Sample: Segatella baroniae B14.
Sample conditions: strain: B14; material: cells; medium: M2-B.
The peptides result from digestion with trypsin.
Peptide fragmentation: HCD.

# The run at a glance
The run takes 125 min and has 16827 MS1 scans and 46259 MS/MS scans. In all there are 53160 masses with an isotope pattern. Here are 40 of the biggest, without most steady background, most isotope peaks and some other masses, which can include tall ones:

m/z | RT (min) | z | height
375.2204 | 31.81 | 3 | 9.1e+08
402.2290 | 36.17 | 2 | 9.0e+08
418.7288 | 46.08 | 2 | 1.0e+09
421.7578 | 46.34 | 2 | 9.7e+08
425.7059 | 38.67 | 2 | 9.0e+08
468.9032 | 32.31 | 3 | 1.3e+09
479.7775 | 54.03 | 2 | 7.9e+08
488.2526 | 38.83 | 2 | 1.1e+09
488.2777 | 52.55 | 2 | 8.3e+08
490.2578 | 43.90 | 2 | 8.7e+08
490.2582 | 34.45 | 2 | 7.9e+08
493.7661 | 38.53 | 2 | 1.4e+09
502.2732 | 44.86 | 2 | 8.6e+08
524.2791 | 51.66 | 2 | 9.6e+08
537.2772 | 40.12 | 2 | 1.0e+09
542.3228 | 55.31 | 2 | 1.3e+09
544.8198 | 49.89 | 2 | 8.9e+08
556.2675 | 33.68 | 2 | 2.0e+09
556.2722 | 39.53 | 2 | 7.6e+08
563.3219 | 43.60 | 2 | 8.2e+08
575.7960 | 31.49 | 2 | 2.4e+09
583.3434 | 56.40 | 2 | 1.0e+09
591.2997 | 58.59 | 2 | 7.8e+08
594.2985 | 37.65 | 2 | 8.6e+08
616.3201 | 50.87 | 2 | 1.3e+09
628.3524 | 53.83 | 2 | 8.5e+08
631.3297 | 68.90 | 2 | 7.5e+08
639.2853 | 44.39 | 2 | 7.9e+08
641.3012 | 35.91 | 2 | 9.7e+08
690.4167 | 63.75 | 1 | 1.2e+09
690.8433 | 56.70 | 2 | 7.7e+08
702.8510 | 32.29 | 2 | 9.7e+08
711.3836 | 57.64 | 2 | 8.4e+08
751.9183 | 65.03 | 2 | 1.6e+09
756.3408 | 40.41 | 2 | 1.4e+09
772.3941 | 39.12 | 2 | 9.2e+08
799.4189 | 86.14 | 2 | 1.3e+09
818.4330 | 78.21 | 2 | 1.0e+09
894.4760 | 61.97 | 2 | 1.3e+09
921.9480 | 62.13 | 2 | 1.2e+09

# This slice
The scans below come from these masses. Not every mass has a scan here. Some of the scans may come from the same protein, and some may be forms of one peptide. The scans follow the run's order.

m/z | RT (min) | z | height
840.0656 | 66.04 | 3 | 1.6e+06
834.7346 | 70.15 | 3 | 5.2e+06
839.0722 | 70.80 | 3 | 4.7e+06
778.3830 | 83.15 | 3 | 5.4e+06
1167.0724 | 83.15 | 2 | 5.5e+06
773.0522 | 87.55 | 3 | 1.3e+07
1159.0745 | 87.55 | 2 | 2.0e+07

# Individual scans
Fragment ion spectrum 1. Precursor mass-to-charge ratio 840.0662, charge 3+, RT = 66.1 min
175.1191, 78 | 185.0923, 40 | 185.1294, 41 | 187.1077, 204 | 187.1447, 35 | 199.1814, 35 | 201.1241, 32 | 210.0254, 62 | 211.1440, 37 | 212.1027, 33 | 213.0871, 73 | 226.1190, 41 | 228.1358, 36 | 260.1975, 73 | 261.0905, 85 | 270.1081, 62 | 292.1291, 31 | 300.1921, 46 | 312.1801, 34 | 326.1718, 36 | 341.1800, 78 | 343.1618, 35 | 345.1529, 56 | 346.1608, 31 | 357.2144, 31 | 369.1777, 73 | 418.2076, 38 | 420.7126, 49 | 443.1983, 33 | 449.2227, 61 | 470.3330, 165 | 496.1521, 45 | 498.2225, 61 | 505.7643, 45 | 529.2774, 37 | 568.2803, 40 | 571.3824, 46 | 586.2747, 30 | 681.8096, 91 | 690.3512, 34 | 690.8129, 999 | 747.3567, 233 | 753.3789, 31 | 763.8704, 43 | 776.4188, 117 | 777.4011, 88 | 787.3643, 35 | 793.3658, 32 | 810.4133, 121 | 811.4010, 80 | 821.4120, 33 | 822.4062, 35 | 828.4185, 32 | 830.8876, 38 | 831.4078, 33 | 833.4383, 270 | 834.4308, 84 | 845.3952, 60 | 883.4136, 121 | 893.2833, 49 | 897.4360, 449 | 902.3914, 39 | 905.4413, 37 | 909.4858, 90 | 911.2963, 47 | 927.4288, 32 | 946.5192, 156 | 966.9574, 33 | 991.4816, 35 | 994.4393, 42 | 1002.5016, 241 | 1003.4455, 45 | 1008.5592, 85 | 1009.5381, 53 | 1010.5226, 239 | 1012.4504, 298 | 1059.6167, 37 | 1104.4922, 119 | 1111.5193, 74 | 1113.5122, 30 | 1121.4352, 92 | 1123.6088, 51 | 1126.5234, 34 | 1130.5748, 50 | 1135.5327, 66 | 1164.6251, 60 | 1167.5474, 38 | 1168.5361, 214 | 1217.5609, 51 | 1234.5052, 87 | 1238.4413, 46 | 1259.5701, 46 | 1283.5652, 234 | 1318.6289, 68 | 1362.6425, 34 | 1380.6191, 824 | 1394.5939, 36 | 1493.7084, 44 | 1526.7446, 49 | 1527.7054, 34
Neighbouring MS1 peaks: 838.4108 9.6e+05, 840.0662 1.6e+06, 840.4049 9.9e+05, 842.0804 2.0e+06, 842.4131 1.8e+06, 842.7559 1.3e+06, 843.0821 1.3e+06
Peptide candidates:
1. AIGNETLEYGC(cam)DAILGPGM(ox)NLHR as its M+1 isotope, probability 0.80
2. AIGNETLEYGC(cam)DAILGP(ox)GMNLHR as its M+1 isotope, probability 0.10
Fragments explained for the first candidate: 897.44: y8, 833.44: y8-CH4SO, 1010.52: y9, 946.52: y9-CH4SO, 810.41: b8-H2O, 776.42: y7-CH4SO, 175.12: y1, 449.22: y8++, 845.40: y15++, 1123.61: y10, 420.71: y7++, 1526.74: y14, 505.76: y9++, 763.87: y14++, 185.13: b2, 568.28: b6-H2O, 1059.62: y10-CH4SO, 1394.59: b13, 991.48: b9, 312.18: y2, 828.42: b8, 586.27: b6

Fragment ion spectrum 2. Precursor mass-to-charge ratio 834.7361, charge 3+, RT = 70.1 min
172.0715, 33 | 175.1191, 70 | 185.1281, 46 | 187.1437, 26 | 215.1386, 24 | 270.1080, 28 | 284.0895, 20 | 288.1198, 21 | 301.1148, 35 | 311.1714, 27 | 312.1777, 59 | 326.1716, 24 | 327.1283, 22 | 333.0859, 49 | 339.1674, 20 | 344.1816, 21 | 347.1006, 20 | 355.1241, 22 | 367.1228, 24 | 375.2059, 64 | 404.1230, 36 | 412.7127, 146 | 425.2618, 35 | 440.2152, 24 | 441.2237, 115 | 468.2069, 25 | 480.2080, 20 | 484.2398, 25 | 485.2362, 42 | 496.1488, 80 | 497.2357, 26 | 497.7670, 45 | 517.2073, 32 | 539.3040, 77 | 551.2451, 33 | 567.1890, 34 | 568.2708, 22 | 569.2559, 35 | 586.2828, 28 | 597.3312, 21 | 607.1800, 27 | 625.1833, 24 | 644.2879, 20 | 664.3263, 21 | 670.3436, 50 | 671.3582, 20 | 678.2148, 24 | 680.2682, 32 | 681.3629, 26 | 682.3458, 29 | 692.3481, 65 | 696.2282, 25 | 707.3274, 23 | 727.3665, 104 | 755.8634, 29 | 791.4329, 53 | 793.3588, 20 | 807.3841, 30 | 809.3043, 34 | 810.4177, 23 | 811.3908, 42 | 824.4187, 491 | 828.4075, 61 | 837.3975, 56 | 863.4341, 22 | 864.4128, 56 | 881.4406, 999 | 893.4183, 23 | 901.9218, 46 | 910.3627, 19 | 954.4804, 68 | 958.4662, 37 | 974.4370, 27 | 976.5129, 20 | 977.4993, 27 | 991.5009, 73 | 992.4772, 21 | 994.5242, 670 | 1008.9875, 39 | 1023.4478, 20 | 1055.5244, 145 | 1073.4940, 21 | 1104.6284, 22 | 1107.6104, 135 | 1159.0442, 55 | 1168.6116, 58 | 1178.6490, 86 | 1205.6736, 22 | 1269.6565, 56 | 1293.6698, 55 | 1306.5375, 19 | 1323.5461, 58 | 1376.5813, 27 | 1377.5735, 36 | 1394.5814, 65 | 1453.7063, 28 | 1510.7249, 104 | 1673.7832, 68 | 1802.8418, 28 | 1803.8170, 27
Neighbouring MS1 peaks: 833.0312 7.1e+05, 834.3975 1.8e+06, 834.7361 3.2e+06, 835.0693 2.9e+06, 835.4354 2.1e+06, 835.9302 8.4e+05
Peptide candidates:
1. AIGNETLEYGC(cam)DAILGPGMNLHR as its M+1 isotope, probability 0.99
Peaks accounted for: 881.44: y8, 994.52: y9, 824.42: y7, 412.71: y7++, 1107.61: y10, 441.22: y8++, 727.37: y6, 1510.72: y14, 1178.65: y11, 496.15: internal YGC(cam)D, 539.30: y4, 175.12: y1, 1673.78: y15, 1394.58: b13, 828.41: b8, 312.18: y2, 1323.55: b12, 864.41: y8-NH3, 837.40: y15++, 1293.67: y12, 1159.04: y21++, 670.34: y5, 333.09: internal GC(cam)D, 185.13: b2, 901.92: y16++, 497.77: y9++, 485.24: b5, 811.39: b8-NH3, 1008.99: y18++, 958.47: y17++, 1377.57: b13-NH3, 404.12: internal GC(cam)DA, 301.11: internal GNE, 569.26: b6-NH3, 425.26: y3, 172.07: internal GN, 807.38: y7-NH3, 682.35: b7-NH3, 755.86: y14++, 586.28: b6, 1802.84: y16, 1453.71: y13, 1376.58: b13-H2O, 977.50: y9-NH3, 974.44: b9-NH3, 187.14: internal TL-CO, 681.36: b7-H2O, 468.21: b5-NH3, 215.14: internal TL, 326.17: internal ETL-H2O, 568.27: b6-H2O, 344.18: internal ETL, 1073.49: y19++, 339.17: b4-NH3, 347.10: internal C(cam)DA, 1306.54: b12-NH3

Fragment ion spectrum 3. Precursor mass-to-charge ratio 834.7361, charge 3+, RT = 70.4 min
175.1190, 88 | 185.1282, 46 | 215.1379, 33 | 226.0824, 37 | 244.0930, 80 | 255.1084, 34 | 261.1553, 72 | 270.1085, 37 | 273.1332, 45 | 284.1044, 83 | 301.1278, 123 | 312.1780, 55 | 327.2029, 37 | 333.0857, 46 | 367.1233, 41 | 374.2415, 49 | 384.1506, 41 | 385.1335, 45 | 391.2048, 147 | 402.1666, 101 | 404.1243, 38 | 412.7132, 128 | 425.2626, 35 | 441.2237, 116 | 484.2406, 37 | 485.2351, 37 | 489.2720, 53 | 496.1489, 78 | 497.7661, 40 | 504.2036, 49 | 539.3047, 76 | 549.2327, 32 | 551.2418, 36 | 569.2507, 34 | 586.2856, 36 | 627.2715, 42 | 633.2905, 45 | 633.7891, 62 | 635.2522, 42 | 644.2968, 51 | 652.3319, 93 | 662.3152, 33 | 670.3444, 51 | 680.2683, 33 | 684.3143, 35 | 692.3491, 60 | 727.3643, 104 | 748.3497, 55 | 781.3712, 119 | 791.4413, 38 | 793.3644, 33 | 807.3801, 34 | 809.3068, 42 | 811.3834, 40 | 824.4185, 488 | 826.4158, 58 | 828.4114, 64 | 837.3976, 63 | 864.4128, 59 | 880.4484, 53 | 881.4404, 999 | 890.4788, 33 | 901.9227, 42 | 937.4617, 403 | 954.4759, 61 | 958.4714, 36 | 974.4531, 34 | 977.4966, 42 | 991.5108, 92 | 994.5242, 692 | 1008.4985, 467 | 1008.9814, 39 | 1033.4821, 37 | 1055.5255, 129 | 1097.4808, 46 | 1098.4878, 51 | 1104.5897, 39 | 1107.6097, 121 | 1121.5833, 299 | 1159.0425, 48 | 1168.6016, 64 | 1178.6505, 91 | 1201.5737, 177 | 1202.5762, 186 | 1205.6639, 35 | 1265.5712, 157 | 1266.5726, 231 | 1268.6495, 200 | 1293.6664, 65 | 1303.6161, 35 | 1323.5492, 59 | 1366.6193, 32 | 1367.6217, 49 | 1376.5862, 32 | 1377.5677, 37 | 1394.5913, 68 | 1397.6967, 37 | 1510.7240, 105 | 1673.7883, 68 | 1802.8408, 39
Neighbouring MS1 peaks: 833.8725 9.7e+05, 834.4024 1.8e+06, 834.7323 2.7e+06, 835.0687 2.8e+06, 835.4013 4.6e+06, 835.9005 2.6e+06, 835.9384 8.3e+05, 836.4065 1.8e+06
Peptide candidates:
1. AIGNETLEYGC(cam)DAILGPGMNLHR as its M+1 isotope, probability 0.99
Peaks accounted for: 881.44: y8, 994.52: y9, 824.42: y7, 412.71: y7++, 1107.61: y10, 441.22: y8++, 1510.72: y14, 727.36: y6, 1178.65: y11, 175.12: y1, 244.09: internal NE, 496.15: internal YGC(cam)D, 539.30: y4, 1394.59: b13, 1673.79: y15, 1293.67: y12, 828.41: b8, 837.40: y15++, 864.41: y8-NH3, 1323.55: b12, 312.18: y2, 670.34: y5, 1159.04: y21++, 185.13: b2, 333.09: internal GC(cam)D, 977.50: y9-NH3, 901.92: y16++, 497.77: y9++, 811.38: b8-NH3, 1802.84: y16, 1008.98: y18++, 404.12: internal GC(cam)DA, 485.24: b5, 1377.57: b13-NH3, 226.08: internal NE-H2O, 586.29: b6, 425.26: y3, 569.25: b6-NH3, 974.45: b9-NH3, 215.14: internal TL, 1376.59: b13-H2O

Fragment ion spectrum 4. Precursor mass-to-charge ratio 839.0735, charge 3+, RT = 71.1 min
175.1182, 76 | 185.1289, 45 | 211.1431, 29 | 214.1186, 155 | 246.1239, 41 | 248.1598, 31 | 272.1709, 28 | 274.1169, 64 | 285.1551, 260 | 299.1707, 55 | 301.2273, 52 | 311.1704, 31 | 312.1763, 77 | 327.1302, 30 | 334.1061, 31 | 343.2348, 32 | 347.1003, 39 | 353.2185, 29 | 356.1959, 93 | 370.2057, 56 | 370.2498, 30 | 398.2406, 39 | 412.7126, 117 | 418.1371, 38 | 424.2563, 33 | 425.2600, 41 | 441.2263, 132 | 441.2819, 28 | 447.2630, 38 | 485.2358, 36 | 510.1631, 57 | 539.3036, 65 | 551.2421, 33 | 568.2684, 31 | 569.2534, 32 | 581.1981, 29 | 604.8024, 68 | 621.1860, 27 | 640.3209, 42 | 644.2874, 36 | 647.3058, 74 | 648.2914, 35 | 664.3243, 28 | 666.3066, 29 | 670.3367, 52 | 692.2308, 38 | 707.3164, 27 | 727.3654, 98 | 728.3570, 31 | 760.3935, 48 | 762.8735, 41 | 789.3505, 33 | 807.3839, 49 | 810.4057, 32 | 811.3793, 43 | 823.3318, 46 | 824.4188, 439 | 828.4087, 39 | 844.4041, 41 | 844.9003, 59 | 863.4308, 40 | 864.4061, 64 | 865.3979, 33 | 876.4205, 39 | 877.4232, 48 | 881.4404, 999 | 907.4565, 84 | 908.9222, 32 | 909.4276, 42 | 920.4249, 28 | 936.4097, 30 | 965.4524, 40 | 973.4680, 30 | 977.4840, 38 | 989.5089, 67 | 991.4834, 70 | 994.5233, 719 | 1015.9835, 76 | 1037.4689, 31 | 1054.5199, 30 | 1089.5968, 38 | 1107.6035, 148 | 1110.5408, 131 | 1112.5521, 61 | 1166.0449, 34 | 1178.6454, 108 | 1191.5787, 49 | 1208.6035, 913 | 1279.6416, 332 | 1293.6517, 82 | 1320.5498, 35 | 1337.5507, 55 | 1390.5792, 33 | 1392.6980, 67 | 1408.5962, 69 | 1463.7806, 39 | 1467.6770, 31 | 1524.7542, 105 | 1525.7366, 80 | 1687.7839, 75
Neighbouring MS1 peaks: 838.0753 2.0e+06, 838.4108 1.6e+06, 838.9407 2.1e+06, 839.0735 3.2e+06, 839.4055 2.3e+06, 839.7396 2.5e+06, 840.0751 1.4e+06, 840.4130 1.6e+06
Peptide candidates:
1. AIGNETLEYGC(pam)DAILGPGMNLHR, probability 0.70
Peaks accounted for: 881.44: y8, 994.52: y9, 824.42: y7, 285.16: internal IGN, 1107.60: y10, 441.23: y8++, 412.71: y7++, 1178.65: y11, 1524.75: y14, 727.37: y6, 356.20: b4, 1293.65: y12, 312.18: y2, 175.12: y1, 1015.98: y18++, 1687.78: y15, 991.48: b9, 1408.60: b13, 539.30: y4, 864.41: y8-NH3, 844.90: y15++ M+1, 510.16: internal YGC(pam)D, 1337.55: b12, 670.34: y5, 807.38: y7-NH3, 185.13: b2, 811.38: b8-NH3, 909.43: y16++ M+1, 425.26: y3, 762.87: y14++, 844.40: y15++, 965.45: y17++, 828.41: b8, 347.10: internal GC(pam)D, 418.14: internal GC(pam)DA, 977.48: y9-NH3, 485.24: b5, 1320.55: b12-NH3, 1166.04: y21++, 1390.58: b13-H2O, 908.92: y16++, 810.41: b8-H2O, 569.25: b6-NH3, 568.27: b6-H2O, 973.47: b9-H2O

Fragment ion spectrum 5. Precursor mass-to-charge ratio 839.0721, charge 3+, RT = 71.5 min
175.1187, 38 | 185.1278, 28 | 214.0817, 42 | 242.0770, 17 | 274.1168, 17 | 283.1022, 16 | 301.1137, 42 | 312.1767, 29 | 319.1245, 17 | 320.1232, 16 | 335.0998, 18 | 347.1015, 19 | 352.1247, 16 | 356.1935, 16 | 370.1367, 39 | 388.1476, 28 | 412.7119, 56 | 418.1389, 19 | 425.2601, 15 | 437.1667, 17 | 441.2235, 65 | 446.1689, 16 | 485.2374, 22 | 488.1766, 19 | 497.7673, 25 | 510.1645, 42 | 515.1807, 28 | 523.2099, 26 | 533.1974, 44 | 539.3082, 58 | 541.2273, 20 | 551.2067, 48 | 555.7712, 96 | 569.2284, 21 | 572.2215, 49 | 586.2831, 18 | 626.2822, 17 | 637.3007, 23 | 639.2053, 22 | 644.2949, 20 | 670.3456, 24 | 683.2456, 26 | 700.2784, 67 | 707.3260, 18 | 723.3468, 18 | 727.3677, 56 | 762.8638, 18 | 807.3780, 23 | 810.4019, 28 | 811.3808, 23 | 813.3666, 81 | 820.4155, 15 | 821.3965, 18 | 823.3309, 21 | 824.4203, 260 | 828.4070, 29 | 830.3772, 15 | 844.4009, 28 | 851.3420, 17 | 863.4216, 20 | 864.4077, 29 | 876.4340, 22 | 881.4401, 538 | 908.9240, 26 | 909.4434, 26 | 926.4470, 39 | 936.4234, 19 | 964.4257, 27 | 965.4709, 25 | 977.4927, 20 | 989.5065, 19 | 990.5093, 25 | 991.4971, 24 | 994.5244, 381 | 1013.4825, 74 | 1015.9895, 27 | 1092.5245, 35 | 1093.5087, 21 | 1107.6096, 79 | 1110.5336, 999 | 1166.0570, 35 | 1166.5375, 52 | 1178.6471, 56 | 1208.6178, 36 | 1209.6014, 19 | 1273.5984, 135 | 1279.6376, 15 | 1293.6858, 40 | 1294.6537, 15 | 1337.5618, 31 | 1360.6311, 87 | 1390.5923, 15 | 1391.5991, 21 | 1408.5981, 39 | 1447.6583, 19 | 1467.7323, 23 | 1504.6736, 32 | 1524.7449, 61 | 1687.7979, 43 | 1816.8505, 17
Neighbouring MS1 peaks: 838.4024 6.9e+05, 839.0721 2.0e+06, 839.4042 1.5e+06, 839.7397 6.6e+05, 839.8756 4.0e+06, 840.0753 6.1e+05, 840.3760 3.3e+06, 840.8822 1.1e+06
Peptide candidates:
1. AIGNETLEYGC(pam)DAILGPGMNLHR, probability 0.90
Peaks accounted for: 881.44: y8, 994.52: y9, 824.42: y7, 1107.61: y10, 441.22: y8++, 1524.74: y14, 539.31: y4, 412.71: y7++, 1178.65: y11, 727.37: y6, 1687.80: y15, 510.16: internal YGC(pam)D, 301.11: internal GNE, 1293.69: y12, 1408.60: b13, 175.12: y1, 1166.06: y21++, 1504.67: b14-NH3, 1337.56: b12, 312.18: y2, 828.41: b8, 864.41: y8-NH3, 810.40: b8-H2O, 844.40: y15++, 185.13: b2, 1015.99: y18++, 908.92: y16++, 965.47: y17++, 497.77: y9++, 670.35: y5, 1467.73: y13, 811.38: b8-NH3, 807.38: y7-NH3, 485.24: b5, 1391.60: b13-NH3, 977.49: y9-NH3, 347.10: internal GC(pam)D, 418.14: internal GC(pam)DA, 762.86: y14++, 586.28: b6, 1816.85: y16, 356.19: b4, 283.10: internal GNE-H2O, 425.26: y3, 1390.59: b13-H2O

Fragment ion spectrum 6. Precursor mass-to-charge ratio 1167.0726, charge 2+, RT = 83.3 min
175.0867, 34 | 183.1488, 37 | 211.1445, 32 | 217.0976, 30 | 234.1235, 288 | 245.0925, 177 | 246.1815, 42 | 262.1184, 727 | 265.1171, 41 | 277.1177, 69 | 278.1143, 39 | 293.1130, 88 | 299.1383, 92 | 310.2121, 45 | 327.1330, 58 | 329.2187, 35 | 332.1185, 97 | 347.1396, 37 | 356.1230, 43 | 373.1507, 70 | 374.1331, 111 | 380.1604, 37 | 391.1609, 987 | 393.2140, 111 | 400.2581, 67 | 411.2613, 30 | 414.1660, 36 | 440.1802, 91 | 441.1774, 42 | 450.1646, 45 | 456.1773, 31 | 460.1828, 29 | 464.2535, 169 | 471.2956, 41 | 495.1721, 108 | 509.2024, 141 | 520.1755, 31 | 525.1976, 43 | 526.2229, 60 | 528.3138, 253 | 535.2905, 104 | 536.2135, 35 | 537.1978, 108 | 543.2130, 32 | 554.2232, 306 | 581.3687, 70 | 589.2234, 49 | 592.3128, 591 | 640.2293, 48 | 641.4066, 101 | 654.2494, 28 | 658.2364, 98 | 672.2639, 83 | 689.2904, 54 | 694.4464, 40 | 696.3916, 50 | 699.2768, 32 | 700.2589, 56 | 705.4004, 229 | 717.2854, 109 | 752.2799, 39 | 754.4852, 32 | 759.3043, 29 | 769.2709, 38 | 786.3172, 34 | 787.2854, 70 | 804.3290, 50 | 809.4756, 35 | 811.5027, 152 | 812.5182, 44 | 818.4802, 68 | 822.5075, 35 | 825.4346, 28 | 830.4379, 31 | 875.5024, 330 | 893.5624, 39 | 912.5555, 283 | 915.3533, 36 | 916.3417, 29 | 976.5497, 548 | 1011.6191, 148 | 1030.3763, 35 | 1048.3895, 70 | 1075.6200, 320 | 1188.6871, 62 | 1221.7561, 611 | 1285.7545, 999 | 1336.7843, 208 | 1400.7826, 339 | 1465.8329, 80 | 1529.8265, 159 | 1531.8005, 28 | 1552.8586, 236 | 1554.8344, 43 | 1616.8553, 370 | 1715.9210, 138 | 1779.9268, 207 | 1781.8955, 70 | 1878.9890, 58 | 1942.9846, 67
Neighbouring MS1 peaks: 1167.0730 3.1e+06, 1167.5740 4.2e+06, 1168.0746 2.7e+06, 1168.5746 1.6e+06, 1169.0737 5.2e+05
Peptide candidates:
1. NFEYYSEDPIVTGLIGAAM(ox)VK, probability 0.99
Peaks accounted for: 1285.75: y13, 391.16: b3, 262.12: b2, 1221.76: y13-CH4SO, 592.31: y6, 976.55: y10, 1616.86: y16, 1400.78: y14, 875.50: y9, 1075.62: y11, 554.22: b4, 234.12: a2, 912.56: y10-CH4SO, 528.31: y6-CH4SO, 1552.86: y16-CH4SO, 705.40: y7, 1336.78: y14-CH4SO, 1779.93: y17, 245.09: b2-NH3, 464.25: y4, 1529.83: y15, 811.50: y9-CH4SO, 1011.62: y11-CH4SO, 1715.92: y17-CH4SO, 374.13: b3-NH3, 393.21: y3, 717.29: b5, 495.17: internal YSED, 537.20: b4-NH3, 535.29: y5, 299.14: internal YY-CO, 440.18: internal FEY, 293.11: internal EY, 1465.83: y15-CH4SO, 1048.39: b8, 373.15: b3-H2O, 581.37: internal PIVTGL, 277.12: internal FE, 818.48: y8, 400.26: y4-CH4SO, 1942.98: y18, 327.13: internal YY, 1878.99: y18-CH4SO, 700.26: b5-NH3, 689.29: a5, 310.21: internal PIV, 246.18: y2, 471.30: y5-CH4SO, 265.12: internal EY-CO, 183.15: internal PI-CO, 347.14: internal GAAM(ox), 414.17: internal YYS, 915.35: b7-H2O, 536.21: b4-H2O, 329.22: y3-CH4SO, 1030.38: b8-H2O, 211.14: internal PI, 754.49: y8-CH4SO, 699.28: b5-H2O, 456.18: internal EYY, 411.26: internal PIVT, 916.34: b7-NH3

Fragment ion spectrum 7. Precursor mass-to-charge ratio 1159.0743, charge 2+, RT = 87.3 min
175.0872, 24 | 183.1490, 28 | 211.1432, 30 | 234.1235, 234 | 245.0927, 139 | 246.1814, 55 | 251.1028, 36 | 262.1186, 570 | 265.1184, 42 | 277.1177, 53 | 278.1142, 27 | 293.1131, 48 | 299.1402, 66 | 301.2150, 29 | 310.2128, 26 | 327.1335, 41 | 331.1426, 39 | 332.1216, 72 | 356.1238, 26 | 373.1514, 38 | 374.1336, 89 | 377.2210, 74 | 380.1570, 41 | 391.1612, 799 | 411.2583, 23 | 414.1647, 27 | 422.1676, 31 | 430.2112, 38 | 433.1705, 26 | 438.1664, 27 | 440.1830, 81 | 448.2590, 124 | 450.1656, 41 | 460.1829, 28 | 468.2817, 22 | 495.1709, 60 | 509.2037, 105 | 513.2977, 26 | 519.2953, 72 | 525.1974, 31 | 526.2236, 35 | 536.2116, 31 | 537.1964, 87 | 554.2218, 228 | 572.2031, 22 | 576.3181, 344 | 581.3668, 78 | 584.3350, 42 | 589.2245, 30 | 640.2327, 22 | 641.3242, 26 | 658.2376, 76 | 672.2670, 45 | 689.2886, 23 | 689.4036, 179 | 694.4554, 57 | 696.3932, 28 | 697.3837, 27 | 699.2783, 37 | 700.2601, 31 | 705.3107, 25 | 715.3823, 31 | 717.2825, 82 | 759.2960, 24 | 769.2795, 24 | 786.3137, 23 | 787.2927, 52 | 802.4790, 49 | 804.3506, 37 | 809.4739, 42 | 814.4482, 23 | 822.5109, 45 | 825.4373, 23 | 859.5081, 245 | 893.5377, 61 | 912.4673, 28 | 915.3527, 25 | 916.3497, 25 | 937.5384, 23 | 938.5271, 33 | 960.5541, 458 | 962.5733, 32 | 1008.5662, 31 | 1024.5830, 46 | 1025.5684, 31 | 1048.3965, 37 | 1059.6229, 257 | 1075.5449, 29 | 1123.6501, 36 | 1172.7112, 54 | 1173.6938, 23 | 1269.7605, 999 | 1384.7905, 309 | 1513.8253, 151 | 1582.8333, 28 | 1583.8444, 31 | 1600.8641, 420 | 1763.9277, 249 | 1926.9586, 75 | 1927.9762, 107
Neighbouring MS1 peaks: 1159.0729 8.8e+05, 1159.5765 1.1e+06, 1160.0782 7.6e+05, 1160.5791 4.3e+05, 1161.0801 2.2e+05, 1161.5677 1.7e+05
Relative to scan 6, the neutral mass is about 16.00 Da lighter. The peaks in common include that scan's b2, b3, b4, b5, b8 and y2. Shifted by that mass: that scan's y3 to 377.22, y4 to 448.26, y5 to 519.30, y6 to 576.32, y7 to 689.40.
Peptide candidates:
1. NFEYYSEDPIVTGLIGAAMVK, probability 0.99
Peaks accounted for: 1269.76: y13, 391.16: b3, 262.12: b2, 960.55: y10, 1600.86: y16, 576.32: y6, 1384.79: y14, 1059.62: y11, 1763.93: y17, 859.51: y9, 234.12: a2, 554.22: b4, 689.40: y7, 1513.83: y15, 245.09: b2-NH3, 448.26: y4, 374.13: b3-NH3, 537.20: b4-NH3, 717.28: b5, 440.18: internal FEY, 581.37: internal PIVTGL, 377.22: y3, 519.30: y5, 299.14: internal YY-CO, 495.17: internal YSED, 246.18: y2, 1172.71: y12, 277.12: internal FE, 787.29: b6-NH3, 802.48: y8, 293.11: internal EY, 265.12: internal EY-CO, 327.13: internal YY, 331.14: internal GAAM, 373.15: b3-H2O, 1048.40: b8, 699.28: b5-H2O, 251.10: internal YS, 422.17: internal FEY-H2O, 1583.84: y16-NH3, 536.21: b4-H2O, 700.26: b5-NH3, 211.14: internal PI, 183.15: internal PI-CO, 414.16: internal YYS, 310.21: internal PIV, 916.35: b7-H2O M+1, 915.35: b7-H2O, 689.29: a5, 786.31: b6-H2O, 411.26: internal PIVT, 468.28: internal PIVTG

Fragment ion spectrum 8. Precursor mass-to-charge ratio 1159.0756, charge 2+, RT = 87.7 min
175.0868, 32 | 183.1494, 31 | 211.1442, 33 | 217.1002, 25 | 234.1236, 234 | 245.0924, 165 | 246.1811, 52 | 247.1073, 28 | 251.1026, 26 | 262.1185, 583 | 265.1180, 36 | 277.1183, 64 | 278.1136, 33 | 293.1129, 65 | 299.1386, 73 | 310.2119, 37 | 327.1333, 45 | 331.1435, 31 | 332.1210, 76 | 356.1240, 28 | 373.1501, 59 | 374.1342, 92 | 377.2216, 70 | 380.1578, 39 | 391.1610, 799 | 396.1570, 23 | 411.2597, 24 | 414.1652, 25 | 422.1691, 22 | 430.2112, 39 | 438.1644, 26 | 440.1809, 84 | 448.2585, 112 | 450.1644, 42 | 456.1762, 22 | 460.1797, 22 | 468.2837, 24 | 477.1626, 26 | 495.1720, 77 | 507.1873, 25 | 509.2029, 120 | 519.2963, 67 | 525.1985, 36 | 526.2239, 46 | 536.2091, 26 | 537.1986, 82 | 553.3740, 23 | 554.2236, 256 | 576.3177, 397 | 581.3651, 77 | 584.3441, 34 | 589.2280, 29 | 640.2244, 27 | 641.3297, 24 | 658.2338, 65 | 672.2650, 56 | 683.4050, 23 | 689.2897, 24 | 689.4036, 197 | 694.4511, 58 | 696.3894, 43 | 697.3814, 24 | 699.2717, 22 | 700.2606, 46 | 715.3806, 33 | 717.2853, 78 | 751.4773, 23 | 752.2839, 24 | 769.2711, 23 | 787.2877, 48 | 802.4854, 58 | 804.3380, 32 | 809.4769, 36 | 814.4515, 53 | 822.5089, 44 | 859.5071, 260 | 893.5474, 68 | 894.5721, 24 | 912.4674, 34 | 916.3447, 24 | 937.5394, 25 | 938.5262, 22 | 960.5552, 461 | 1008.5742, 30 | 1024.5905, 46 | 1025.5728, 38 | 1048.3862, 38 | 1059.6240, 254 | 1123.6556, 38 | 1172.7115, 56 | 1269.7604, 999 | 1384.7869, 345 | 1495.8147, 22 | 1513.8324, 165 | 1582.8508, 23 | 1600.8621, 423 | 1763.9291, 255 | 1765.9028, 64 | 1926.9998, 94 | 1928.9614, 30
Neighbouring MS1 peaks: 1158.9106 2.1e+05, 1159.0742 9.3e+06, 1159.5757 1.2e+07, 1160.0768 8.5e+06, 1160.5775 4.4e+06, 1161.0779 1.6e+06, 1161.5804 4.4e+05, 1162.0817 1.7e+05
The same precursor as scan 7 and at about the same time. Shared peaks include scan 7's y10, y11, y12, y13, y14, y15, y16 and y17.
Peptide candidates:
1. NFEYYSEDPIVTGLIGAAMVK, probability 0.99
Peaks accounted for: 1269.76: y13, 391.16: b3, 262.12: b2, 960.56: y10, 1600.86: y16, 576.32: y6, 1384.79: y14, 859.51: y9, 554.22: b4, 1763.93: y17, 1059.62: y11, 234.12: a2, 689.40: y7, 1513.83: y15, 245.09: b2-NH3, 448.26: y4, 1927.00: y18, 374.13: b3-NH3, 440.18: internal FEY, 537.20: b4-NH3, 717.29: b5, 581.37: internal PIVTGL, 495.17: internal YSED, 299.14: internal YY-CO, 377.22: y3, 519.30: y5, 293.11: internal EY, 277.12: internal FE, 373.15: b3-H2O, 802.49: y8, 1172.71: y12, 246.18: y2, 787.29: b6-NH3, 700.26: b5-NH3, 327.13: internal YY, 1048.39: b8, 310.21: internal PIV, 265.12: internal EY-CO, 211.14: internal PI, 183.15: internal PI-CO, 331.14: internal GAAM, 536.21: b4-H2O, 251.10: internal YS, 438.16: internal EYY-H2O, 414.17: internal YYS, 468.28: internal PIVTG, 411.26: internal PIVT, 689.29: a5, 916.34: b7-NH3, 396.16: internal YYS-H2O, 1582.85: y16-H2O, 422.17: internal FEY-H2O, 1495.81: y15-H2O, 699.27: b5-H2O, 456.18: internal EYY

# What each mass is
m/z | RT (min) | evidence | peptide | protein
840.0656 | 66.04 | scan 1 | AIGNETLEYGC(cam)DAILGPGM(ox)NLHR as its M+1 isotope (site uncertain) | Exo-1,4-beta glucosidase (D8DY03)
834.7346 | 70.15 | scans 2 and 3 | AIGNETLEYGC(cam)DAILGPGMNLHR as its M+1 isotope | Exo-1,4-beta glucosidase (D8DY03)
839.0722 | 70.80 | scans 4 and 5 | AIGNETLEYGC(pam)DAILGPGMNLHR | Exo-1,4-beta glucosidase (D8DY03)
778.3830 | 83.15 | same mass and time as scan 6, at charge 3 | NFEYYSEDPIVTGLIGAAM(ox)VK | Exo-1,4-beta glucosidase (D8DY03)
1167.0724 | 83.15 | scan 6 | NFEYYSEDPIVTGLIGAAM(ox)VK | Exo-1,4-beta glucosidase (D8DY03)
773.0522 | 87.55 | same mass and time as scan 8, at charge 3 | NFEYYSEDPIVTGLIGAAMVK | Exo-1,4-beta glucosidase (D8DY03)
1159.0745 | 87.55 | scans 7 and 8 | NFEYYSEDPIVTGLIGAAMVK | Exo-1,4-beta glucosidase (D8DY03)

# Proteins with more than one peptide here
- Scans 1, 2, 3, 5, 6, 7 and 8: 2 peptides of Exo-1,4-beta glucosidase (PBR_0352, D8DY03, Segatella baroniae). These scans cover residues 134-156 and 163-183 of its 785 residues. Scan 4 may belong here too.